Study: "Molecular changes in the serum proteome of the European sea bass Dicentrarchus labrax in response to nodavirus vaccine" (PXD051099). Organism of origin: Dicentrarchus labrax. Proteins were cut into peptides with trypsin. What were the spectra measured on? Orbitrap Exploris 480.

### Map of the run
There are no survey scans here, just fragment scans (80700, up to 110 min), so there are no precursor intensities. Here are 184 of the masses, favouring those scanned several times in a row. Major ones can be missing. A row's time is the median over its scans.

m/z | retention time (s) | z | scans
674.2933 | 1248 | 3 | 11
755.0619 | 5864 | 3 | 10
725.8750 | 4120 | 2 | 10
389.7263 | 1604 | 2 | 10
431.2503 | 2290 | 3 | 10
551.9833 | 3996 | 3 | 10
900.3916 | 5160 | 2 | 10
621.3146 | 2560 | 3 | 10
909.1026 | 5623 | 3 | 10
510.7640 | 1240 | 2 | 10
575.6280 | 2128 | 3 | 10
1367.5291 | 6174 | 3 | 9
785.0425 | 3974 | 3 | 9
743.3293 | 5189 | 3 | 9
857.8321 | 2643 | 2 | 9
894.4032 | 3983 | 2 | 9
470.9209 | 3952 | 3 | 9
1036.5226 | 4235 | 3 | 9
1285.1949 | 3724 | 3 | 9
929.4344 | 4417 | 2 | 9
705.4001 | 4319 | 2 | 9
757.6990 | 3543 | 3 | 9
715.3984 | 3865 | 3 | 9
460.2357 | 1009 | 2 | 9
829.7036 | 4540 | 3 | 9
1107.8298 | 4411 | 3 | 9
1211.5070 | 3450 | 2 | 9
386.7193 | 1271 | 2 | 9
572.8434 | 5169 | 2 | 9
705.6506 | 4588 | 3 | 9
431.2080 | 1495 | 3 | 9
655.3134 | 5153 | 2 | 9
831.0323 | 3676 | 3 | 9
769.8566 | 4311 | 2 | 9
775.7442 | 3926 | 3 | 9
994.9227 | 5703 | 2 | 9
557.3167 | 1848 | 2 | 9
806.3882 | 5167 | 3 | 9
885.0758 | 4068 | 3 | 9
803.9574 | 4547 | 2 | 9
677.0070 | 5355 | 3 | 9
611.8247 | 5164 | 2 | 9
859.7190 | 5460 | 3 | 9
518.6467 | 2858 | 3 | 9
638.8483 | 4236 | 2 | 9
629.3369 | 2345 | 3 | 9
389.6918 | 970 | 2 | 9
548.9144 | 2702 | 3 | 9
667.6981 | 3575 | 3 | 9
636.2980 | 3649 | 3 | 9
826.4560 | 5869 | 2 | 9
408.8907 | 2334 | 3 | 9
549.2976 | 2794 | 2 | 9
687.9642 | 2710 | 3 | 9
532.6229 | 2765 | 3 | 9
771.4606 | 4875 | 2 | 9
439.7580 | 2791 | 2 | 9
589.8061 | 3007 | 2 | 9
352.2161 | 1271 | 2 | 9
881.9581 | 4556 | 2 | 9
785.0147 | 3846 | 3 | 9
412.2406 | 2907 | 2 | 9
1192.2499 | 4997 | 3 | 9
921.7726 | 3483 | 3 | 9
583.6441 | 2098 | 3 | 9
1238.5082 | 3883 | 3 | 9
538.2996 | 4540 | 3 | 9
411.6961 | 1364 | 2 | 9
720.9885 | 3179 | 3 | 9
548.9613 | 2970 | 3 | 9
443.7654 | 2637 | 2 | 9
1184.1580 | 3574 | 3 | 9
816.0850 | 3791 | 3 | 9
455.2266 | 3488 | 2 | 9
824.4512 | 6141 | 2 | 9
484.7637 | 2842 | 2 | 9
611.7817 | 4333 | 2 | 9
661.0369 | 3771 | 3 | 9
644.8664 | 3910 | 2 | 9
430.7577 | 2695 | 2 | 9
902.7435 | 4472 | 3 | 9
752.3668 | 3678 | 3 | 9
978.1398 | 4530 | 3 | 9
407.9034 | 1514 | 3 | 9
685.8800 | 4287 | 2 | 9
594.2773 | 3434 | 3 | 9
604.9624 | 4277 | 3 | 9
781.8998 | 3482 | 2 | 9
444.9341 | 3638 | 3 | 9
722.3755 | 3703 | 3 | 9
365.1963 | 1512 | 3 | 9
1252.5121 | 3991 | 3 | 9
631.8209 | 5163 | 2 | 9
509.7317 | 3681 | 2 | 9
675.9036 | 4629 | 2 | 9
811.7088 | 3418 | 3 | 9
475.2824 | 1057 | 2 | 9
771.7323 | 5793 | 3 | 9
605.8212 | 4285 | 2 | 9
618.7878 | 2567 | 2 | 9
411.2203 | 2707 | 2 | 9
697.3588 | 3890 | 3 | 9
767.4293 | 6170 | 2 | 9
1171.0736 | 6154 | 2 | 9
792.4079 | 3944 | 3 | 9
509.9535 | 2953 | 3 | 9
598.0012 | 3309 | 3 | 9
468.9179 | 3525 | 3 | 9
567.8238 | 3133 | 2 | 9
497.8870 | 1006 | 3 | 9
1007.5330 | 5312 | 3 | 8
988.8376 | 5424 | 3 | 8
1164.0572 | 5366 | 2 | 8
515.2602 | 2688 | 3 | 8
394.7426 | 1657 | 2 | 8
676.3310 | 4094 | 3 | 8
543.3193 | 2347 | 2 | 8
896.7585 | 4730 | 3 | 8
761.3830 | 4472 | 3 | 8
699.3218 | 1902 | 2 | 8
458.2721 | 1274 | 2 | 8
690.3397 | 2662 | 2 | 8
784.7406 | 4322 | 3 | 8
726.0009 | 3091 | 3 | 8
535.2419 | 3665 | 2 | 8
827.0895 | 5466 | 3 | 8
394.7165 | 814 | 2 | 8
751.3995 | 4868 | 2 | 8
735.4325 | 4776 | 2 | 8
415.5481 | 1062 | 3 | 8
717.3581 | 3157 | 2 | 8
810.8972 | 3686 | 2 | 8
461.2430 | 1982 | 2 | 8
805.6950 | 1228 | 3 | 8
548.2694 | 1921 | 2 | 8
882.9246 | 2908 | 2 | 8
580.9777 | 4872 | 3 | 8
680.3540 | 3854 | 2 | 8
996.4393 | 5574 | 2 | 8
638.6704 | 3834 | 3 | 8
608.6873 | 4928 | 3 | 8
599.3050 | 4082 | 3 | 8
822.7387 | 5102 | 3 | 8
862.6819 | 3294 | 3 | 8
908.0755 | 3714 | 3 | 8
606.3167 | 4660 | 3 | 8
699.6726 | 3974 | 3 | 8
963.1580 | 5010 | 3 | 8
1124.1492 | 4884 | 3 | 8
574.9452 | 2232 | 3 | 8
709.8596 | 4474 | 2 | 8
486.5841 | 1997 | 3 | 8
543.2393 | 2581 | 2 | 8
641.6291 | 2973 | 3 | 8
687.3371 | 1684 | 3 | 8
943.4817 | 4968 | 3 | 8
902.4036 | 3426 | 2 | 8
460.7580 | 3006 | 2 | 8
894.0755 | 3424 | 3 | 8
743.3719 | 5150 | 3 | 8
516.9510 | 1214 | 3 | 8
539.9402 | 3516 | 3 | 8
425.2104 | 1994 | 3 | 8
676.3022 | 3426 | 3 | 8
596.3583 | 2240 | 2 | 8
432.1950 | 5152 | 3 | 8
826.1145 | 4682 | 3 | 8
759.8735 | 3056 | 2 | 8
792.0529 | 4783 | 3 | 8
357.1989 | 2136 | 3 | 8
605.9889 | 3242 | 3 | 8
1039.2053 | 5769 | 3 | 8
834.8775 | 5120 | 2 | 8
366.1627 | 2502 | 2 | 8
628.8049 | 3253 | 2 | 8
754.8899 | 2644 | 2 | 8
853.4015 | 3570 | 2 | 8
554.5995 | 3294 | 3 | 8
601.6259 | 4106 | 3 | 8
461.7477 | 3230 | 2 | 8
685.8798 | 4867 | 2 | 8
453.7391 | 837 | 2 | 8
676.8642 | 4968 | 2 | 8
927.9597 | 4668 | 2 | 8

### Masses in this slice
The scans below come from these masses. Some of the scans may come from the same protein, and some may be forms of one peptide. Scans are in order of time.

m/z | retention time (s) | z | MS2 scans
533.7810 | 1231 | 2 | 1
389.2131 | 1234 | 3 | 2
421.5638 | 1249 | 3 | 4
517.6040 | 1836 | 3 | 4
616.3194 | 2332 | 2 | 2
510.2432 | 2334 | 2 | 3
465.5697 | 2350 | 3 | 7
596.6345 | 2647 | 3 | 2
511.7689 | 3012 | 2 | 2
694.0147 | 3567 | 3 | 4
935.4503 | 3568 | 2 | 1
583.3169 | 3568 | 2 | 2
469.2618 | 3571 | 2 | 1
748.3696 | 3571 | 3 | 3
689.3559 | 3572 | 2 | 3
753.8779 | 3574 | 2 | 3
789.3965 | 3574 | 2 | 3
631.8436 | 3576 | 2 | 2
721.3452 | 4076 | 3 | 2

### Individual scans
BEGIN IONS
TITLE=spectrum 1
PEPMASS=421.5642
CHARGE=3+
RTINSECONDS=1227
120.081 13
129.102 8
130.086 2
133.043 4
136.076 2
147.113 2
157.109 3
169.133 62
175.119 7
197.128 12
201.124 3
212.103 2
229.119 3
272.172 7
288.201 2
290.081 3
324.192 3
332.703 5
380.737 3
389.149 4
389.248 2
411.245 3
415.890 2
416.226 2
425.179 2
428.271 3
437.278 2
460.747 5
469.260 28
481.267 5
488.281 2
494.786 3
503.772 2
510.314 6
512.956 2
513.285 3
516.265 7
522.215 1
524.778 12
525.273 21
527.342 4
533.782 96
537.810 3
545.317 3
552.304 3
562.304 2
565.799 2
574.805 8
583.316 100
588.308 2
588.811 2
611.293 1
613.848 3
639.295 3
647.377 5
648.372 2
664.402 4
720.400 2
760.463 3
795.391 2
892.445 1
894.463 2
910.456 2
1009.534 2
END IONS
Call: PVEC[Carbamidomethyl]LHVRPR
Certainty: 0.99
Protein: Alpha-2-macroglobulin (LOC127362165, A0A8P4G730)
Ions assigned: 583.316 [y9^2], 533.782 [y8^2], 169.133 [a2], 469.260 [y7^2], 525.273 [y8-17^2], 524.778 [y8-18^2], 197.128 [b2], 574.805 [y9-17^2], 272.172 [y2], 175.119 [y1], 510.314 [y4-17], 647.377 [y5-17], 332.703 [y5^2], 460.747 [y7-17^2], 389.149 [internal VEC[Carbamidomethyl]], 133.043 [imm. C(cam)], 527.342 [y4], 664.402 [y5], 428.271 [y3], 760.463 [y6-17], 201.124 [internal VE-28], 411.245 [y3-17], 324.192 [y5-17^2], 157.109 [y1-18], 290.081 [internal EC[Carbamidomethyl]], 229.119 [internal VE], 416.226 [prec-17^3 iso1], 389.248 [y6^2], 415.890 [prec-17^3]

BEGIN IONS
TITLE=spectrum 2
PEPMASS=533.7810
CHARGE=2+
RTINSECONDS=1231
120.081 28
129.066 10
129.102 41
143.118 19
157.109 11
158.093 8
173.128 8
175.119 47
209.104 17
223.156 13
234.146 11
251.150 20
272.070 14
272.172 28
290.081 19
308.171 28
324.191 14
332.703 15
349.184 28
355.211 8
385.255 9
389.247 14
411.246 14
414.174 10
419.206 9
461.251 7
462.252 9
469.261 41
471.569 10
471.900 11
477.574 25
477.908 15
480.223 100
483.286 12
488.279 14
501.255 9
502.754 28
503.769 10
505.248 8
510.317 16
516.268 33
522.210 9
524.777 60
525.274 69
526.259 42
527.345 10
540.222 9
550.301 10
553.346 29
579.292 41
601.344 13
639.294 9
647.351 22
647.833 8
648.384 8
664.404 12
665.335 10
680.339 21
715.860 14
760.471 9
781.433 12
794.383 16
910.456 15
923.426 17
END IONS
Compared with scan 1, the neutral mass is about 196.12 Da lighter. The peaks in common include scan 1's y1, y2, y4, y5, y5^2, y6^2 and y7^2.
Call: EC[Carbamidomethyl]LHVRPR
Certainty: 0.99
Protein: Alpha-2-macroglobulin (LOC127362165, A0A8P4G730)
Ions assigned: 525.274 [prec-17^2], 524.777 [prec-18^2], 175.119 [y1], 469.261 [y7^2], 272.172 [y2], 290.081 [b2], 510.317 [y4-17], 332.703 [y5^2], 411.246 [y3-17], 389.247 [y6^2], 272.070 [b2-18], 324.191 [y5-17^2], 664.404 [y5], 157.109 [y1-18], 527.345 [y4], 639.294 [b5], 522.210 [b4-18], 540.222 [b4], 158.093 [y1-17]

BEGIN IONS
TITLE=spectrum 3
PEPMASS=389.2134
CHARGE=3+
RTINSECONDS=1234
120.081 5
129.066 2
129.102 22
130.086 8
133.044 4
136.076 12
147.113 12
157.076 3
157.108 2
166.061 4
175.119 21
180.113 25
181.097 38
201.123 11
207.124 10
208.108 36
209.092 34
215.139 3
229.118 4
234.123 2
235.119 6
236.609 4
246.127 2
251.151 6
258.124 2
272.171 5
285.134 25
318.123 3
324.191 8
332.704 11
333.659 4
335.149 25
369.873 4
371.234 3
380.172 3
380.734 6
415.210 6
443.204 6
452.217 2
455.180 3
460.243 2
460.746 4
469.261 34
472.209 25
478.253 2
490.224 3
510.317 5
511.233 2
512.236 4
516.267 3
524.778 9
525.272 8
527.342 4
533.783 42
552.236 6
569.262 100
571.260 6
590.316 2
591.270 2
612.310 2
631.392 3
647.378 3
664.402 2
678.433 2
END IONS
Compared with scan 1, the neutral mass is about 97.05 Da lighter. Shared peaks include scan 1's y1, y2, y4, y5, y5^2, y7^2 and y8^2.
Call: VEC[Carbamidomethyl]LHVRPR
Certainty: 0.99
Protein: Alpha-2-macroglobulin (LOC127362165, A0A8P4G730)
Ions assigned: 533.783 [y8^2], 469.261 [y7^2], 175.119 [y1], 332.704 [y5^2], 201.123 [a2], 524.778 [y8-18^2], 324.191 [y5-17^2], 525.272 [y8-17^2], 380.734 [y6-17^2], 510.317 [y4-17], 272.171 [y2], 229.118 [b2], 527.342 [y4], 460.746 [y7-17^2], 133.044 [imm. C(cam)], 647.378 [y5-17], 157.108 [y1-18], 664.402 [y5]

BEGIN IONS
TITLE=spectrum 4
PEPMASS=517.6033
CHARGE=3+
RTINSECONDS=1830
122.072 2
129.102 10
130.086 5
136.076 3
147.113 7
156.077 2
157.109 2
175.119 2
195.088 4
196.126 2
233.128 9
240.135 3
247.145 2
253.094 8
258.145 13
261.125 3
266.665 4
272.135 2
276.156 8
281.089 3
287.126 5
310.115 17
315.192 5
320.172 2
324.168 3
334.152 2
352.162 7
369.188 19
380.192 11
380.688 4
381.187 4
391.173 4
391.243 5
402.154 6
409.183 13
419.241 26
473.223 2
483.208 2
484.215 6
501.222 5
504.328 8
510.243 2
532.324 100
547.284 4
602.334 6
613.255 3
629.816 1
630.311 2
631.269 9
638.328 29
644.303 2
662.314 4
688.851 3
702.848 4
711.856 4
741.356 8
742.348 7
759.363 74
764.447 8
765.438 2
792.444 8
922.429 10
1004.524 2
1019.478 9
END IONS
Call: RYVLPYPDRDEK
Certainty: 0.99
Protein: Alpha-2-macroglobulin (LOC127362165, A0A8P4G730)
Ions assigned: 532.324 [b4], 759.363 [y6], 638.328 [b10^2], 419.241 [b3], 369.188 [internal PDR], 258.145 [y2-18], 129.102 [y1-18], 922.429 [y7], 1019.478 [y8], 233.128 [internal PY-28], 504.328 [a4], 741.356 [y6-18], 276.156 [y2], 792.444 [b6], 764.447 [a6], 147.113 [y1], 484.215 [internal PDRD], 130.086 [y1-17], 315.192 [b5^2], 391.243 [a3], 702.848 [b11^2], 547.284 [y4], 266.665 [b4^2], 662.314 [y5], 136.076 [imm. Y], 261.125 [internal PY], 688.851 [y11-18^2], 613.255 [internal PDRDE], 1004.524 [b8], 320.172 [b2], 510.243 [y8^2], 272.135 [internal DR], 644.303 [y5-18], 629.816 [b10-17^2]

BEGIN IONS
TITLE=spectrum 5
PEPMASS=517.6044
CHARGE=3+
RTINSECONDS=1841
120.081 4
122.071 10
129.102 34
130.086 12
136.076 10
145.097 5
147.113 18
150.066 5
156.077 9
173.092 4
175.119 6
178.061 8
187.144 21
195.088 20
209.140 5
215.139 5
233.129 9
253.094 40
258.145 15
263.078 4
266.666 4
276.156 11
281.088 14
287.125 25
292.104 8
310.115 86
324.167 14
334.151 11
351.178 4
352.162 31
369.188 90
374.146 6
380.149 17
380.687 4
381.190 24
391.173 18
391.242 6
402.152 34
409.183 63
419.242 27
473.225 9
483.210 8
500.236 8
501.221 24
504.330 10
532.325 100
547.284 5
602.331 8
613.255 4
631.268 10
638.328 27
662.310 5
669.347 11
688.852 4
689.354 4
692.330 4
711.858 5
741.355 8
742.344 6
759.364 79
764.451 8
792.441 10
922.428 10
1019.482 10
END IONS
The same precursor as scan 4 and at about the same time. Recurring here: that scan's b10^2, y1, y2, y4, y5, y6, y7 and y8.
Call: RYVLPYPDRDEK
Certainty: 0.99
Protein: Alpha-2-macroglobulin (LOC127362165, A0A8P4G730)
Ions assigned: 532.325 [b4], 369.188 [internal PDR], 759.364 [y6], 129.102 [y1-18], 638.328 [b10^2], 419.242 [b3], 147.113 [y1], 258.145 [y2-18], 130.086 [y1-17], 276.156 [y2], 1019.482 [y8], 922.428 [y7], 504.330 [a4], 136.076 [imm. Y], 792.441 [b6], 764.451 [a6], 741.355 [y6-18], 391.242 [a3], 742.344 [y6-17], 662.310 [y5], 547.284 [y4], 613.255 [internal PDRDE], 689.354 [y11-18^2 iso1], 266.666 [b4^2], 688.852 [y11-18^2]

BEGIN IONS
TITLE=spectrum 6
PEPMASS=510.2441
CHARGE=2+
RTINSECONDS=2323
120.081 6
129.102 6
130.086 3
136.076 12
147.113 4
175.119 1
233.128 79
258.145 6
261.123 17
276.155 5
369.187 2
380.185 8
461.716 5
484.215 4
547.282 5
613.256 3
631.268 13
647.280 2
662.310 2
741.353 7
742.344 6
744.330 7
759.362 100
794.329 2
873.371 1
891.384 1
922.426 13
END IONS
Compared with scan 4, this peptide measures about 531.31 Da lighter. Recurring here: that scan's y1, y2, y4, y5, y6 and y7. Shifted by that mass: scan 4's b6 to 261.123 (b2 here).
Call: PYPDRDEK
Certainty: 0.99
Protein: Alpha-2-macroglobulin (LOC127362165, A0A8P4G730)
Ions assigned: 759.362 [y6], 233.128 [a2], 261.123 [b2], 922.426 [y7], 136.076 [imm. Y], 380.185 [y6^2], 741.353 [y6-18], 744.330 [b6], 129.102 [y1-18], 258.145 [y2-18], 547.282 [y4], 461.716 [y7^2], 276.155 [y2], 147.113 [y1], 484.215 [internal PDRD], 613.256 [internal PDRDE], 130.086 [y1-17], 662.310 [y5], 369.187 [internal PDR], 873.371 [b7]

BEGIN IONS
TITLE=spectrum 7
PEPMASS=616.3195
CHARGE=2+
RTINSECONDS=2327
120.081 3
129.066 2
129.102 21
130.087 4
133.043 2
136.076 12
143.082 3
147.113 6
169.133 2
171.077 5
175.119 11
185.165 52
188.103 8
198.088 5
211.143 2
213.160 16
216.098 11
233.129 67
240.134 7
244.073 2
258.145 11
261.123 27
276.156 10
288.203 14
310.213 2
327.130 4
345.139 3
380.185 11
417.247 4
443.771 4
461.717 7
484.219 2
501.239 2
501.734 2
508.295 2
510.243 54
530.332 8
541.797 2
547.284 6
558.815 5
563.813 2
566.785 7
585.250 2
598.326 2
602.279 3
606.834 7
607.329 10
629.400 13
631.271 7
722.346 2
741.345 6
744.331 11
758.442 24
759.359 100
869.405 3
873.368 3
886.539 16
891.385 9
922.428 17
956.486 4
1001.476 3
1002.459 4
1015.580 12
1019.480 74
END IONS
Compared with scan 6, the neutral mass is about 212.15 Da heavier. Recurring here: that scan's y1, y2, y4, y6, y6^2, y7 and y7^2. Shifted by that mass: that scan's b6 to 956.486 (b8 here).
Call: VLPYPDRDEK
Certainty: 0.99
Protein: Alpha-2-macroglobulin (LOC127362165, A0A8P4G730)
Ions assigned: 759.359 [y6], 1019.480 [y8], 233.129 [internal PY-28], 510.243 [y8^2], 185.165 [a2], 261.123 [internal PY], 129.102 [y1-18], 922.428 [y7], 213.160 [b2], 136.076 [imm. Y], 380.185 [y6^2], 744.331 [internal PYPDRD], 258.145 [y2-18], 276.156 [y2], 461.717 [y7^2], 566.785 [y9^2], 147.113 [y1], 547.284 [y4], 741.345 [y6-18], 956.486 [b8], 130.087 [y1-17], 1002.459 [y8-17], 1001.476 [y8-18], 501.239 [y8-18^2], 310.213 [b3], 484.219 [internal PDRD], 211.143 [internal LP], 501.734 [y8-17^2]

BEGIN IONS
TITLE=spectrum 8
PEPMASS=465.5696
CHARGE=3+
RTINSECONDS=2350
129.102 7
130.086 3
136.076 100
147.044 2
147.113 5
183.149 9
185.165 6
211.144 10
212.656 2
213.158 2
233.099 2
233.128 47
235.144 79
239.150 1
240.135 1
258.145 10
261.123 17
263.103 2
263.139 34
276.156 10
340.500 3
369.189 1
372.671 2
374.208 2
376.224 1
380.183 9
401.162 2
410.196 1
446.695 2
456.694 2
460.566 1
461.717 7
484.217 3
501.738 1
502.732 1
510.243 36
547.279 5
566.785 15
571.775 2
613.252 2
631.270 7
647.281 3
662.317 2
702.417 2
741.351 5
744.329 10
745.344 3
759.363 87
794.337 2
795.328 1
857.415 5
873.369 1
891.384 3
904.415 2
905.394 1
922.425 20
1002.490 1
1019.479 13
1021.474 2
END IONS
Relative to scan 4, the neutral mass is about 156.10 Da lighter. The peaks in common include scan 4's y1, y2, y4, y6, y7, y8 and y8^2. Shifted by that mass: scan 4's b3 to 263.139 (b2 here), b4 to 376.224 (b3 here).
Call: YVLPYPDRDEK
Certainty: 0.99
Protein: Alpha-2-macroglobulin (LOC127362165, A0A8P4G730)
Ions assigned: 136.076 [imm. Y], 759.363 [y6], 235.144 [a2], 233.128 [internal PY-28], 510.243 [y8^2], 263.139 [b2], 922.425 [y7], 261.123 [internal PY], 566.785 [y9^2], 1019.479 [y8], 211.144 [internal LP], 258.145 [y2-18], 276.156 [y2], 744.329 [internal PYPDRD], 380.183 [y6^2], 183.149 [internal LP-28], 461.717 [y7^2], 129.102 [y1-18], 185.165 [internal VL-28], 741.351 [y6-18], 547.279 [y4], 147.113 [y1], 340.500 [y8^3], 484.217 [internal PDRD], 130.086 [y1-17], 904.415 [y7-18], 213.158 [internal VL], 374.208 [internal LPY], 376.224 [b3], 369.189 [internal PDR], 905.394 [y7-17]

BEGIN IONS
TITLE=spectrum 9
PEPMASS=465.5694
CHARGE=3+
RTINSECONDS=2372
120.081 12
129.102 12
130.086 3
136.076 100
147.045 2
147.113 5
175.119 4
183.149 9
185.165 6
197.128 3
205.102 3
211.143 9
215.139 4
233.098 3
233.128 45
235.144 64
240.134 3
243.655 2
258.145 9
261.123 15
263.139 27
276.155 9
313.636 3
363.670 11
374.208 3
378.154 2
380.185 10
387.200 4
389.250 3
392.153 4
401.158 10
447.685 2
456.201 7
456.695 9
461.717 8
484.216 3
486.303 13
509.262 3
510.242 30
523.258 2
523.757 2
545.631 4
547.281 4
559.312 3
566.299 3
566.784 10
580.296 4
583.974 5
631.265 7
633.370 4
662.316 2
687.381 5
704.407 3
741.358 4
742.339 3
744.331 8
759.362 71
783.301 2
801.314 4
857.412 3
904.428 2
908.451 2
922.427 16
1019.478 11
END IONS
The same precursor as scan 8 and at about the same time. The peaks in common include scan 8's y4, y6, y6^2, y7, y7^2, y8, y8^2 and y9^2.
Call: YVLPYPDRDEK
Certainty: 0.99
Protein: Alpha-2-macroglobulin (LOC127362165, A0A8P4G730)
Ions assigned: 136.076 [imm. Y], 759.362 [y6], 235.144 [a2], 233.128 [internal PY-28], 510.242 [y8^2], 263.139 [b2], 922.427 [y7], 261.123 [internal PY], 129.102 [y1-18], 1019.478 [y8], 566.784 [y9^2], 380.185 [y6^2], 211.143 [internal LP], 258.145 [y2-18], 276.155 [y2], 183.149 [internal LP-28], 744.331 [internal PYPDRD], 461.717 [y7^2], 147.113 [y1], 741.358 [y6-18], 547.281 [y4], 742.339 [y6-17], 130.086 [y1-17], 374.208 [internal LPY], 484.216 [internal PDRD], 662.316 [y5]

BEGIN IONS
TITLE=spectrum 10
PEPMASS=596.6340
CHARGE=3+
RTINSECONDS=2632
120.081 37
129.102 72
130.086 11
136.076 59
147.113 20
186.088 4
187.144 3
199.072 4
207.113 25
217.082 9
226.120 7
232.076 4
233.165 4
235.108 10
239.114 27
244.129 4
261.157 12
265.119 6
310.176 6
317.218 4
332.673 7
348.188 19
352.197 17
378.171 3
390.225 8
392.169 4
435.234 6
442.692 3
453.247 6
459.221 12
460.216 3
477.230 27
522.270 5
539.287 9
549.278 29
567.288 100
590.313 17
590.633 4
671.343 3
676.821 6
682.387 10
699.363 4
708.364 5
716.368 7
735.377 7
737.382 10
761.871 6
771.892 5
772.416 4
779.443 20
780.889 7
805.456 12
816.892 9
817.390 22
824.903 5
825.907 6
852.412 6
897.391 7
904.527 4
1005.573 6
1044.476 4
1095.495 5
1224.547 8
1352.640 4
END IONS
Call: DEKSDAHTVFQNVGLK
Certainty: 0.90
Protein: Alpha-2-macroglobulin (LOC127362165, A0A8P4G730)
Ions assigned: 129.102 [y1-18], 120.081 [imm. F], 147.113 [y1], 805.456 [y7], 130.086 [y1-17], 217.082 [a2], 1005.573 [y9], 708.364 [y13^2], 772.416 [y14^2], 904.527 [y8], 590.633 [prec-18^3], 699.363 [y13-18^2], 317.218 [y3], 392.169 [b7^2], 442.692 [b8^2]

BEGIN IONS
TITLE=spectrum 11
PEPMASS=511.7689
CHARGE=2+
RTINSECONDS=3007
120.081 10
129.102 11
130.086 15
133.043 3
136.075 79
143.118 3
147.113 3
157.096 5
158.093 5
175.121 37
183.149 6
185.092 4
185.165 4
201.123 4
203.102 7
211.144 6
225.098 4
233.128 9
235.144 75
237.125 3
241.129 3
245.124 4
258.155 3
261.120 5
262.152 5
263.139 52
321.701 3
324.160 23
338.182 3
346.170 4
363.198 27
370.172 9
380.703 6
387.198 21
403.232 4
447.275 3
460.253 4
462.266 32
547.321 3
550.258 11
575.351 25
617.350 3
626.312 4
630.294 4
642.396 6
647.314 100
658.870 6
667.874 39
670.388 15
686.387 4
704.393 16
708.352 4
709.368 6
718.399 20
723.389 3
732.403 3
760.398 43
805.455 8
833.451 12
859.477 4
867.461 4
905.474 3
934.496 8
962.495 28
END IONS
Relative to scan 9, this peptide measures about 372.16 Da lighter. Recurring here: scan 9's b2. Moved by the same mass, divided by the ion's charge: that scan's y4 to 175.121 (y1 here), y6 to 387.198 (y3 here), y7 to 550.258 (y4 here), y8 to 647.314 (y5 here), y8^2 to 324.160 (y5^2 here).
Call: YVLPYPDR
Certainty: 0.99
Protein: Alpha-2-macroglobulin (LOC127362165, A0A8P4G730)
Ions assigned: 647.314 [y5], 136.075 [imm. Y], 235.144 [a2], 263.139 [b2], 760.398 [y6], 175.121 [y1], 324.160 [y5^2], 387.198 [y3], 550.258 [y4], 370.172 [y3-17], 183.149 [internal LP-28], 380.703 [y6^2], 211.144 [internal LP], 158.093 [y1-17], 630.294 [y5-17]

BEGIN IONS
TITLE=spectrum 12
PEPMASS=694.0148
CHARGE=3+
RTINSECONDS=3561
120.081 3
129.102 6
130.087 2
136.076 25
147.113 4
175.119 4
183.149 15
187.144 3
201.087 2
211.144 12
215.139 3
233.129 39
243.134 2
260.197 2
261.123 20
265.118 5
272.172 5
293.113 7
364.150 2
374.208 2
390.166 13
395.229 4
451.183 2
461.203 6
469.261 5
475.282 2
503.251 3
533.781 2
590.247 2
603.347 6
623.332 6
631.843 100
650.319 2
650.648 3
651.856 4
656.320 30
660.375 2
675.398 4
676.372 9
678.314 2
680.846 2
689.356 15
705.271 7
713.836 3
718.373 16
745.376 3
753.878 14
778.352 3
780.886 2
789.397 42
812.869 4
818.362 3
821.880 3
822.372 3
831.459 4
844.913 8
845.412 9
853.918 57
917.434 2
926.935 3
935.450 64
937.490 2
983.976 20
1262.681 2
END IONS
Against scan 1, this peptide measures about 817.35 Da heavier. Shared peaks include scan 1's y1, y2, y7^2 and y8^2.
Call: IPYEAEDPVEC[Carbamidomethyl]LHVRPR
Certainty: 0.99
Protein: Alpha-2-macroglobulin (LOC127362165, A0A8P4G730)
Ions assigned: 631.843 [y10^2], 935.450 [y15^2], 853.918 [y14^2], 789.397 [y13^2], 233.129 [internal PY-28], 656.320 [y16^3], 136.076 [imm. Y], 261.123 [internal PY], 983.976 [y16^2], 183.149 [a2], 689.356 [y11^2], 753.878 [y12^2], 390.166 [internal PYE], 211.144 [b2], 845.412 [y14-17^2], 844.913 [y14-18^2], 293.113 [internal YE], 705.271 [internal PYEAED], 623.332 [y10-17^2], 461.203 [internal PYEA], 469.261 [y7^2], 265.118 [internal YE-28], 272.172 [y2], 175.119 [y1], 926.935 [y15-17^2], 818.362 [b7], 503.251 [b4], 590.247 [internal PYEAE], 364.150 [internal YEA], 680.846 [y11-17^2], 1262.681 [y10], 201.087 [internal EA], 533.781 [y8^2], 780.886 [y13-17^2], 374.208 [b3]

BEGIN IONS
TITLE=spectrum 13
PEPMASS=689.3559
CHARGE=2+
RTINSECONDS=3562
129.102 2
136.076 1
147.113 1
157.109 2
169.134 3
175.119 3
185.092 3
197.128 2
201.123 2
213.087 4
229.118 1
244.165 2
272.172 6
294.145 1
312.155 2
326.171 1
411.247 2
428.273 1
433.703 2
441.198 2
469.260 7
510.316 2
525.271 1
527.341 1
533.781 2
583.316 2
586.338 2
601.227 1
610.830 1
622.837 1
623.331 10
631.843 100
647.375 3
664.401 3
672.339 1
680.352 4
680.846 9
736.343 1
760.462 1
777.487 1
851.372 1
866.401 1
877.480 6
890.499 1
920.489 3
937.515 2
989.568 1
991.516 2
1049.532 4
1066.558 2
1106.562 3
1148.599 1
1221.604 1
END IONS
Compared with scan 1, this peptide measures about 115.03 Da heavier. Recurring here: scan 1's y1, y2, y3, y4, y5, y7^2, y8^2 and y9^2. Moved by the same mass: that scan's b2 to 312.155 (b3 here).
Call: DPVEC[Carbamidomethyl]LHVRPR
Certainty: 0.99
Protein: Alpha-2-macroglobulin (LOC127362165, A0A8P4G730)
Ions assigned: 631.843 [y10^2], 623.331 [y10-17^2], 680.846 [prec-17^2], 469.260 [y7^2], 272.172 [y2], 680.352 [prec-18^2], 1049.532 [y8-17], 213.087 [b2], 647.375 [y5-17], 175.119 [y1], 185.092 [a2], 169.134 [internal PV-28], 920.489 [y7-17], 664.401 [y5], 533.781 [y8^2], 312.155 [b3], 201.123 [internal VE-28], 1066.558 [y8], 583.316 [y9^2], 197.128 [internal PV], 411.247 [y3-17], 510.316 [y4-17], 937.515 [y7], 157.109 [y1-18], 441.198 [b4], 428.273 [y3], 760.462 [y6-17], 622.837 [y10-18^2], 525.271 [y8-17^2], 527.341 [y4], 229.118 [internal VE], 294.145 [b3-18], 851.372 [b7], 1148.599 [y9-17], 326.171 [internal PVE], 736.343 [internal PVEC[Carbamidomethyl]LH], 601.227 [b5], 777.487 [y6]

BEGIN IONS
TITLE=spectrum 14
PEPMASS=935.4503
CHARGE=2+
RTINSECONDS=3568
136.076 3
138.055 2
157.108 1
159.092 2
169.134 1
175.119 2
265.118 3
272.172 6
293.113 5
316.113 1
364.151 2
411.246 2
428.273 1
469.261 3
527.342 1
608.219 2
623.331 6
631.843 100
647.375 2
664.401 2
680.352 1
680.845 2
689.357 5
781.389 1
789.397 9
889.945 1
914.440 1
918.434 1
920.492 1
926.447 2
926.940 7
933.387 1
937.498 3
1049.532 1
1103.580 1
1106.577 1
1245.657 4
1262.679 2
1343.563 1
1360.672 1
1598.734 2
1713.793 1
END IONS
Compared with scan 12, the neutral mass is about 210.14 Da lighter. Shared peaks include scan 12's y1, y2, y7^2, y10, y10^2, y11^2 and y13^2. Moved by the same mass: scan 12's b4 to 293.113 (b2 here), b7 to 608.219 (b5 here).
Call: YEAEDPVEC[Carbamidomethyl]LHVRPR
Certainty: 0.99
Protein: Alpha-2-macroglobulin (LOC127362165, A0A8P4G730)
Ions assigned: 631.843 [y10^2], 789.397 [y13^2], 926.940 [prec-17^2], 623.331 [y10-17^2], 272.172 [y2], 689.357 [y11^2], 293.113 [b2], 1245.657 [y10-17], 469.261 [y7^2], 265.118 [a2], 136.076 [imm. Y], 1262.679 [y10], 175.119 [y1], 364.151 [b3], 608.219 [b5], 926.447 [prec-18^2], 680.845 [y11-17^2], 411.246 [y3-17], 664.401 [y5], 1598.734 [b13], 647.375 [y5-17], 428.273 [y3], 1049.532 [y8-17], 920.492 [y7-17], 157.108 [y1-18], 316.113 [internal AED], 1360.672 [y11-17], 1343.563 [b11], 680.352 [y11-18^2], 527.342 [y4], 933.387 [b8]

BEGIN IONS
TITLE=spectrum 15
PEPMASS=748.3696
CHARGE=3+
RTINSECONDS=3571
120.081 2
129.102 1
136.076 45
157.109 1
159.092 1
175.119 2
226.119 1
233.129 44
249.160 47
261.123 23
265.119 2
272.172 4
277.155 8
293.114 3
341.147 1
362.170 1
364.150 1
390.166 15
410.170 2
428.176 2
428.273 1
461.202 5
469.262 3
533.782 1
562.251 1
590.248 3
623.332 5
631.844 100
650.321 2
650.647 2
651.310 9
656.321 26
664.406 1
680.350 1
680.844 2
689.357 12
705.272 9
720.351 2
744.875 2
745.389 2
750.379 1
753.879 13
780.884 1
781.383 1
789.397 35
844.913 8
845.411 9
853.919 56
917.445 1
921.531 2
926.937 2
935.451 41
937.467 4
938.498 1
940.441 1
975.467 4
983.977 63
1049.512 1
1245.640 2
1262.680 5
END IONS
Compared with scan 12, the neutral mass is about 163.06 Da heavier. The peaks in common include that scan's y10^2, y11^2, y12^2, y13^2, y14^2, y15^2, y16^2 and y16^3.
Call: YIPYEAEDPVEC[Carbamidomethyl]LHVRPR
Certainty: 0.99
Protein: Alpha-2-macroglobulin (LOC127362165, A0A8P4G730)
Ions assigned: 631.844 [y10^2], 983.977 [y16^2], 853.919 [y14^2], 249.160 [a2], 136.076 [imm. Y], 233.129 [internal PY-28], 935.451 [y15^2], 789.397 [y13^2], 656.321 [y16^3], 261.123 [internal PY], 390.166 [internal PYE], 753.879 [y12^2], 689.357 [y11^2], 705.272 [internal PYEAED], 845.411 [y14-17^2], 277.155 [b2], 844.913 [y14-18^2], 623.332 [y10-17^2], 1262.680 [y10], 461.202 [internal PYEA], 272.172 [y2], 975.467 [y16-17^2], 469.262 [y7^2], 293.114 [internal YE], 590.248 [internal PYEAE], 680.844 [y11-17^2], 175.119 [y1], 265.119 [internal YE-28], 744.875 [y12-18^2], 926.937 [y15-17^2], 364.150 [internal YEA], 157.109 [y1-18], 781.383 [y13-17^2 iso1], 664.406 [y5], 428.273 [y3], 780.884 [y13-17^2], 533.782 [y8^2], 680.350 [y11-18^2]

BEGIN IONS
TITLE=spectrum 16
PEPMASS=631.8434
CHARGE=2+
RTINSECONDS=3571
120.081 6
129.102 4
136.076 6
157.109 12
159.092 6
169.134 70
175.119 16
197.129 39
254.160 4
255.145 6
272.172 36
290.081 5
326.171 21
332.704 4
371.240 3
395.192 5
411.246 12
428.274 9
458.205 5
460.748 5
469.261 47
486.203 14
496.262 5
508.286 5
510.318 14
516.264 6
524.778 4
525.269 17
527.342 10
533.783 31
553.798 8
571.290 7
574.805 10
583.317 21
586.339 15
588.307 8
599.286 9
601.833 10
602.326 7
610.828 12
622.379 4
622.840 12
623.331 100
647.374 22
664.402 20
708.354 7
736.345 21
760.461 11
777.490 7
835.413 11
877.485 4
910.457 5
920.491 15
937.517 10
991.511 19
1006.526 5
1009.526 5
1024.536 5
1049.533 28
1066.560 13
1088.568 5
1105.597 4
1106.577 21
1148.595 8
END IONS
The same neutral mass as scan 1, at another charge, but 39 min later. The peaks in common include that scan's y2, y3, y4, y5, y5^2, y7^2, y8^2 and y9^2.
Call: PVEC[Carbamidomethyl]LHVRPR
Certainty: 0.99
Protein: Alpha-2-macroglobulin (LOC127362165, A0A8P4G730)
Ions assigned: 623.331 [prec-17^2], 169.134 [a2], 469.261 [y7^2], 197.129 [b2], 272.172 [y2], 533.783 [y8^2], 1049.533 [y8-17], 647.374 [y5-17], 736.345 [b6], 583.317 [y9^2], 326.171 [b3], 664.402 [y5], 991.511 [b8], 525.269 [y8-17^2], 175.119 [y1], 920.491 [y7-17], 486.203 [b4], 510.318 [y4-17], 1066.560 [y8], 622.840 [prec-18^2], 411.246 [y3-17], 157.109 [y1-18], 835.413 [b7], 760.461 [y6-17], 527.342 [y4], 574.805 [y9-17^2], 937.517 [y7], 428.274 [y3], 599.286 [b5], 1148.595 [y9-17], 777.490 [y6], 708.354 [a6], 571.290 [a5], 255.145 [y2-17], 458.205 [a4], 1088.568 [b9], 460.748 [y7-17^2], 290.081 [internal EC[Carbamidomethyl]], 496.262 [b8^2], 254.160 [y2-18], 332.704 [y5^2], 524.778 [y8-18^2]

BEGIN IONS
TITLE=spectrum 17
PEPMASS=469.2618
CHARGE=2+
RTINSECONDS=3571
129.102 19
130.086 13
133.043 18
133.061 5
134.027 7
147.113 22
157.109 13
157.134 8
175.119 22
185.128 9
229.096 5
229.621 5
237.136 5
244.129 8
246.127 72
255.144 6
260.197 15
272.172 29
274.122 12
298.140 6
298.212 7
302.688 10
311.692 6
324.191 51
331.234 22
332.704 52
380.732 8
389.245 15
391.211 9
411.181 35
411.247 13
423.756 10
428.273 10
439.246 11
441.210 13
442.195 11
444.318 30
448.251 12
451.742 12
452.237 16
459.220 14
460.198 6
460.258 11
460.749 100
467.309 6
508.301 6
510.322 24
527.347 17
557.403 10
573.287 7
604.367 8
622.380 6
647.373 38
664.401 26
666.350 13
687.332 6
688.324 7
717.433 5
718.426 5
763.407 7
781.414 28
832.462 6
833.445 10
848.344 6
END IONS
Relative to scan 2, the neutral mass is about 129.04 Da lighter. Shared peaks include that scan's y1, y2, y4, y5, y5^2 and y6^2. Moved by the same mass: that scan's b4 to 411.181 (b3 here).
Call: C[Carbamidomethyl]LHVRPR
Certainty: 0.99
Protein: Alpha-2-macroglobulin (LOC127362165, A0A8P4G730)
Ions assigned: 460.749 [prec-17^2], 246.127 [a2], 332.704 [y5^2], 324.191 [y5-17^2], 647.373 [y5-17], 411.181 [b3], 272.172 [y2], 664.401 [y5], 175.119 [y1], 133.043 [a1], 527.347 [y4], 389.245 [y6^2], 666.350 [b5], 157.109 [y1-18], 411.247 [y3-17], 274.122 [b2], 460.258 [prec-18^2], 428.273 [y3], 380.732 [y6-17^2], 763.407 [b6], 255.144 [y2-17], 237.136 [internal HV]

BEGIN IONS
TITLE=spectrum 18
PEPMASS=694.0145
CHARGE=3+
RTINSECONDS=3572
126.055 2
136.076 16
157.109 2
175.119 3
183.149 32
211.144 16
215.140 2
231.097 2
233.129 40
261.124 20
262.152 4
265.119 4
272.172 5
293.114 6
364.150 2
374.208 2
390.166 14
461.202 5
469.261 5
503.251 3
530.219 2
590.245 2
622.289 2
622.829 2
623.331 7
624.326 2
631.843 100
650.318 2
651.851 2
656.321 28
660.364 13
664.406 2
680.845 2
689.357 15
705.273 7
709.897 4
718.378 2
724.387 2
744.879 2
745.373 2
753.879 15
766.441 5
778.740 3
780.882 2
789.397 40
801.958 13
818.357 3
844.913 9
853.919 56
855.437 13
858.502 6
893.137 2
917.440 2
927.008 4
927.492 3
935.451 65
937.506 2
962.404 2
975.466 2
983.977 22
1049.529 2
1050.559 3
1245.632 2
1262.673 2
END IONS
Same precursor as scan 12 and at about the same time. The peaks in common include scan 12's y10^2, y11^2, y12^2, y13^2, y14^2, y15^2, y16^2 and y16^3.
Call: IPYEAEDPVEC[Carbamidomethyl]LHVRPR
Certainty: 0.99
Protein: Alpha-2-macroglobulin (LOC127362165, A0A8P4G730)
Ions assigned: 631.843 [y10^2], 935.451 [y15^2], 853.919 [y14^2], 789.397 [y13^2], 233.129 [internal PY-28], 183.149 [a2], 656.321 [y16^3], 983.977 [y16^2], 261.124 [internal PY], 136.076 [imm. Y], 211.144 [b2], 753.879 [y12^2], 689.357 [y11^2], 390.166 [internal PYE], 844.913 [y14-18^2], 623.331 [y10-17^2], 705.273 [internal PYEAED], 293.114 [internal YE], 469.261 [y7^2], 272.172 [y2], 461.202 [internal PYEA], 265.119 [internal YE-28], 818.357 [b7], 503.251 [b4], 175.119 [y1], 364.150 [internal YEA], 590.245 [internal PYEAE], 680.845 [y11-17^2], 374.208 [b3], 1262.673 [y10], 780.882 [y13-17^2], 157.109 [y1-18], 744.879 [y12-18^2], 664.406 [y5], 975.466 [y16-17^2], 1049.529 [y8-17]

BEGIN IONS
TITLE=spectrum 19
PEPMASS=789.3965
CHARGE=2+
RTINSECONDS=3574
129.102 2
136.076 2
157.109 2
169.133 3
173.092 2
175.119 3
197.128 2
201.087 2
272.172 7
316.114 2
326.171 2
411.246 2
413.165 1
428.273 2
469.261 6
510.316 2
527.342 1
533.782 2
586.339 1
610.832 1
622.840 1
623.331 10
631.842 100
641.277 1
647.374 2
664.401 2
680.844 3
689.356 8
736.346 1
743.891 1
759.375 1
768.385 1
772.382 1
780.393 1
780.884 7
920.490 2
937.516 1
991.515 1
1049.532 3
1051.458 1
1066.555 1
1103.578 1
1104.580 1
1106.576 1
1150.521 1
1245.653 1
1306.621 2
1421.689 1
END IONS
Against scan 13, the neutral mass is about 200.08 Da heavier. Recurring here: that scan's y3, y4, y5, y7, y7^2, y8, y8^2 and y10^2. Moved by the same mass: scan 13's b2 to 413.165 (b4 here), b4 to 641.277 (b6 here), b7 to 1051.458 (b9 here).
Call: AEDPVEC[Carbamidomethyl]LHVRPR
Certainty: 0.99
Protein: Alpha-2-macroglobulin (LOC127362165, A0A8P4G730)
Ions assigned: 631.842 [y10^2], 623.331 [y10-17^2], 689.356 [y11^2], 780.884 [prec-17^2], 272.172 [y2], 469.261 [y7^2], 175.119 [y1], 1049.532 [y8-17], 169.133 [internal PV-28], 680.844 [y11-17^2], 647.374 [y5-17], 316.114 [b3], 201.087 [b2], 664.401 [y5], 920.490 [y7-17], 173.092 [a2], 411.246 [y3-17], 157.109 [y1-18], 1306.621 [b11], 533.782 [y8^2], 428.273 [y3], 197.128 [internal PV], 326.171 [internal PVE], 510.316 [y4-17], 937.516 [y7], 1066.555 [y8], 1051.458 [b9], 527.342 [y4], 780.393 [prec-18^2], 413.165 [b4], 1245.653 [y10-17], 1150.521 [b10], 622.840 [y10-18^2], 736.346 [internal PVEC[Carbamidomethyl]LH], 641.277 [b6]

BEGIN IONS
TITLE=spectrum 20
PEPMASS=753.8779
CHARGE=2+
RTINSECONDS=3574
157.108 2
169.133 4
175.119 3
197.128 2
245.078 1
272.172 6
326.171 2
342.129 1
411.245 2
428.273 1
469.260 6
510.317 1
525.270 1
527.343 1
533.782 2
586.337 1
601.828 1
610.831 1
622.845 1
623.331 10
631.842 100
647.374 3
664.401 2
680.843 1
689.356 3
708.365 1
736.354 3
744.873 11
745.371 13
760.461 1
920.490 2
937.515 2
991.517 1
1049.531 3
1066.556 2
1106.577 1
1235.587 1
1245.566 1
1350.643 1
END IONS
Compared with scan 19, this peptide measures about 71.04 Da lighter. The peaks in common include that scan's y4, y5, y7, y7^2, y8, y8^2, y10^2 and y11^2. Moved by the same mass: scan 19's b3 to 245.078 (b2 here), b4 to 342.129 (b3 here), b11 to 1235.587 (b10 here).
Call: EDPVEC[Carbamidomethyl]LHVRPR
Certainty: 0.99
Protein: Alpha-2-macroglobulin (LOC127362165, A0A8P4G730)
Ions assigned: 631.842 [y10^2], 745.371 [prec-17^2], 744.873 [prec-18^2], 623.331 [y10-17^2], 469.260 [y7^2], 272.172 [y2], 169.133 [internal PV-28], 689.356 [y11^2], 1049.531 [y8-17], 175.119 [y1], 647.374 [y5-17], 664.401 [y5], 920.490 [y7-17], 411.245 [y3-17], 197.128 [internal PV], 326.171 [internal PVE], 1066.556 [y8], 157.108 [y1-18], 533.782 [y8^2], 937.515 [y7], 428.273 [y3], 245.078 [b2], 510.317 [y4-17], 525.270 [y8-17^2], 342.129 [b3], 1235.587 [b10], 527.343 [y4], 680.843 [y11-17^2], 760.461 [y6-17]

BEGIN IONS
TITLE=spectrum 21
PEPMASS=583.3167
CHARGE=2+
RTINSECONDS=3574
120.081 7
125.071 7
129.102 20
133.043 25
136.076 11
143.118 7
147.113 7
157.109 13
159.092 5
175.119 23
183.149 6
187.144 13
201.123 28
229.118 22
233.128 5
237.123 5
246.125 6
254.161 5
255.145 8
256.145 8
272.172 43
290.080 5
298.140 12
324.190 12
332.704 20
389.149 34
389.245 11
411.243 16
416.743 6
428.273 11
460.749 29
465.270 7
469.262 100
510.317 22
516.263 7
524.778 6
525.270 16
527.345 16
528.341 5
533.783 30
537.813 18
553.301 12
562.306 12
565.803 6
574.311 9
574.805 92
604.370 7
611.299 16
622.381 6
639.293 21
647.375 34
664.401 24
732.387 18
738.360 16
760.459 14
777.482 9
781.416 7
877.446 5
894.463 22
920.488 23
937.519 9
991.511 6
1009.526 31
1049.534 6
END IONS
The same neutral mass as scan 3, in a different charge state, but 39 min later. The peaks in common include scan 3's b2, y1, y2, y4, y5, y5^2, y7^2 and y8^2.
Call: VEC[Carbamidomethyl]LHVRPR
Certainty: 0.99
Protein: Alpha-2-macroglobulin (LOC127362165, A0A8P4G730)
Ions assigned: 469.262 [y7^2], 574.805 [prec-17^2], 272.172 [y2], 389.149 [b3], 647.375 [y5-17], 533.783 [y8^2], 460.749 [y7-17^2], 201.123 [a2], 133.043 [imm. C(cam)], 664.401 [y5], 175.119 [y1], 920.488 [y7-17], 510.317 [y4-17], 229.118 [b2], 894.463 [b7], 639.293 [b5], 332.704 [y5^2], 525.270 [y8-17^2], 738.360 [b6], 411.243 [y3-17], 527.345 [y4], 611.299 [a5], 760.459 [y6-17], 157.109 [y1-18], 324.190 [y5-17^2], 428.273 [y3], 389.245 [y6^2], 574.311 [prec-18^2], 937.519 [y7], 777.482 [y6], 255.145 [y2-17], 524.778 [y8-18^2], 991.511 [b8], 1049.534 [y8-17], 254.161 [y2-18], 290.080 [internal EC[Carbamidomethyl]]

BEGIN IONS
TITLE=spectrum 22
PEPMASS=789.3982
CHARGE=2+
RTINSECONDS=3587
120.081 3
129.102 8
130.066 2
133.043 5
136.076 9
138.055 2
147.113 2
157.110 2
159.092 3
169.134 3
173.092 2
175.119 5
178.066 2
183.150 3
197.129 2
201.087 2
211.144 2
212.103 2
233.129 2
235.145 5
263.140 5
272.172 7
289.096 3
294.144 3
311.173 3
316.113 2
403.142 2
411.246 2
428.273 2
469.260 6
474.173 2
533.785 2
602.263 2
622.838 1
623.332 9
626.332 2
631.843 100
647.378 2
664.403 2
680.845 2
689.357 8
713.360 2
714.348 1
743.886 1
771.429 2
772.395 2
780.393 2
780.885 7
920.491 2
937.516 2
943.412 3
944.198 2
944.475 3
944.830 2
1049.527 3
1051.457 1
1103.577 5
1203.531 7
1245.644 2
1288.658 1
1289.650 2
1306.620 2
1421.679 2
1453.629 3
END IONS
The same precursor as scan 19 and at about the same time. Shared peaks include that scan's y2, y3, y5, y7, y7^2, y8^2, y10^2 and y11^2.
Call: AEDPVEC[Carbamidomethyl]LHVRPR
Certainty: 0.99
Protein: Alpha-2-macroglobulin (LOC127362165, A0A8P4G730)
Ions assigned: 631.843 [y10^2], 623.332 [y10-17^2], 689.357 [y11^2], 780.885 [prec-17^2], 272.172 [y2], 469.260 [y7^2], 175.119 [y1], 133.043 [imm. C(cam)], 169.134 [internal PV-28], 1049.527 [y8-17], 680.845 [y11-17^2], 197.129 [internal PV], 920.491 [y7-17], 647.378 [y5-17], 173.092 [a2], 201.087 [b2], 411.246 [y3-17], 316.113 [b3], 1306.620 [b11], 664.403 [y5], 937.516 [y7], 1245.644 [y10-17], 157.110 [y1-18], 428.273 [y3], 780.393 [prec-18^2], 533.785 [y8^2], 1051.457 [b9], 622.838 [y10-18^2]

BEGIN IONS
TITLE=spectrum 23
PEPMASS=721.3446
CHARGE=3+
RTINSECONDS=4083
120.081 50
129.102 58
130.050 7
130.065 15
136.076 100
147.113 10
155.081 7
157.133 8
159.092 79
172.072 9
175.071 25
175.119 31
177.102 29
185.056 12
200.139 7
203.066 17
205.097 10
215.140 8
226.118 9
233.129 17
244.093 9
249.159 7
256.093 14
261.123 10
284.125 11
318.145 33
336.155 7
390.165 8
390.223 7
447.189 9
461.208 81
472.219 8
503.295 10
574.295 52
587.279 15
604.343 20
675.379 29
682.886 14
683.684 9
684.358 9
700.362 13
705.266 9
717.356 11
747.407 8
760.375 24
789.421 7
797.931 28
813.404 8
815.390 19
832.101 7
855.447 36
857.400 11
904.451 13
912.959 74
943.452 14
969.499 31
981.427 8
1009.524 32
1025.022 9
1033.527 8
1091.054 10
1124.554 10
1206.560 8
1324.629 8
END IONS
Call: ATYIPYEAEDPVEC[Carbamidomethyl]LHVR
Certainty: 0.90
Protein: Alpha-2-macroglobulin (LOC127362165, A0A8P4G730)
Ions assigned: 136.076 [imm. Y], 318.145 [b3-18], 1009.524 [y8], 175.119 [y1], 857.400 [y14^2], 1124.554 [y9], 684.358 [y5], 1324.629 [y11], 813.404 [y6], 390.165 [internal PYE], 155.081 [b2-18], 336.155 [b3]

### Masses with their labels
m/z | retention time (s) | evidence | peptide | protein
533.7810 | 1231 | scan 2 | EC[Carbamidomethyl]LHVRPR | Alpha-2-macroglobulin (A0A8P4G730)
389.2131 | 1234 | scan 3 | VEC[Carbamidomethyl]LHVRPR | Alpha-2-macroglobulin (A0A8P4G730)
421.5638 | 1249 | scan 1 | PVEC[Carbamidomethyl]LHVRPR | Alpha-2-macroglobulin (A0A8P4G730)
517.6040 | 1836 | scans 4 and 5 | RYVLPYPDRDEK | Alpha-2-macroglobulin (A0A8P4G730)
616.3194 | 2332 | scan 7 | VLPYPDRDEK | Alpha-2-macroglobulin (A0A8P4G730)
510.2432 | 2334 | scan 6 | PYPDRDEK | Alpha-2-macroglobulin (A0A8P4G730)
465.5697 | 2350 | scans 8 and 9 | YVLPYPDRDEK | Alpha-2-macroglobulin (A0A8P4G730)
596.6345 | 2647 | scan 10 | DEKSDAHTVFQNVGLK | Alpha-2-macroglobulin (A0A8P4G730)
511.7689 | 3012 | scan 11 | YVLPYPDR | Alpha-2-macroglobulin (A0A8P4G730)
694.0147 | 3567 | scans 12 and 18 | IPYEAEDPVEC[Carbamidomethyl]LHVRPR | Alpha-2-macroglobulin (A0A8P4G730)
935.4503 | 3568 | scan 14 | YEAEDPVEC[Carbamidomethyl]LHVRPR | Alpha-2-macroglobulin (A0A8P4G730)
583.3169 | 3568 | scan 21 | VEC[Carbamidomethyl]LHVRPR | Alpha-2-macroglobulin (A0A8P4G730)
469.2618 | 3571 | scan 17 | C[Carbamidomethyl]LHVRPR | Alpha-2-macroglobulin (A0A8P4G730)
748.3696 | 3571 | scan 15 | YIPYEAEDPVEC[Carbamidomethyl]LHVRPR | Alpha-2-macroglobulin (A0A8P4G730)
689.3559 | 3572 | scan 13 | DPVEC[Carbamidomethyl]LHVRPR | Alpha-2-macroglobulin (A0A8P4G730)
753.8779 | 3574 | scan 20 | EDPVEC[Carbamidomethyl]LHVRPR | Alpha-2-macroglobulin (A0A8P4G730)
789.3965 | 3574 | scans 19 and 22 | AEDPVEC[Carbamidomethyl]LHVRPR | Alpha-2-macroglobulin (A0A8P4G730)
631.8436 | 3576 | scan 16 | PVEC[Carbamidomethyl]LHVRPR | Alpha-2-macroglobulin (A0A8P4G730)
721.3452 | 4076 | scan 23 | ATYIPYEAEDPVEC[Carbamidomethyl]LHVR | Alpha-2-macroglobulin (A0A8P4G730)

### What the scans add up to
- Scans 1, 2, 3, 4, 5, 6, 7, 8, 9, 10, 11, 12, 13, 14, 15, 16, 17, 18, 19, 20, 21, 22 and 23: 17 peptides of Alpha-2-macroglobulin (LOC127362165, A0A8P4G730). These scans cover residues 638-682 of its 1460 residues.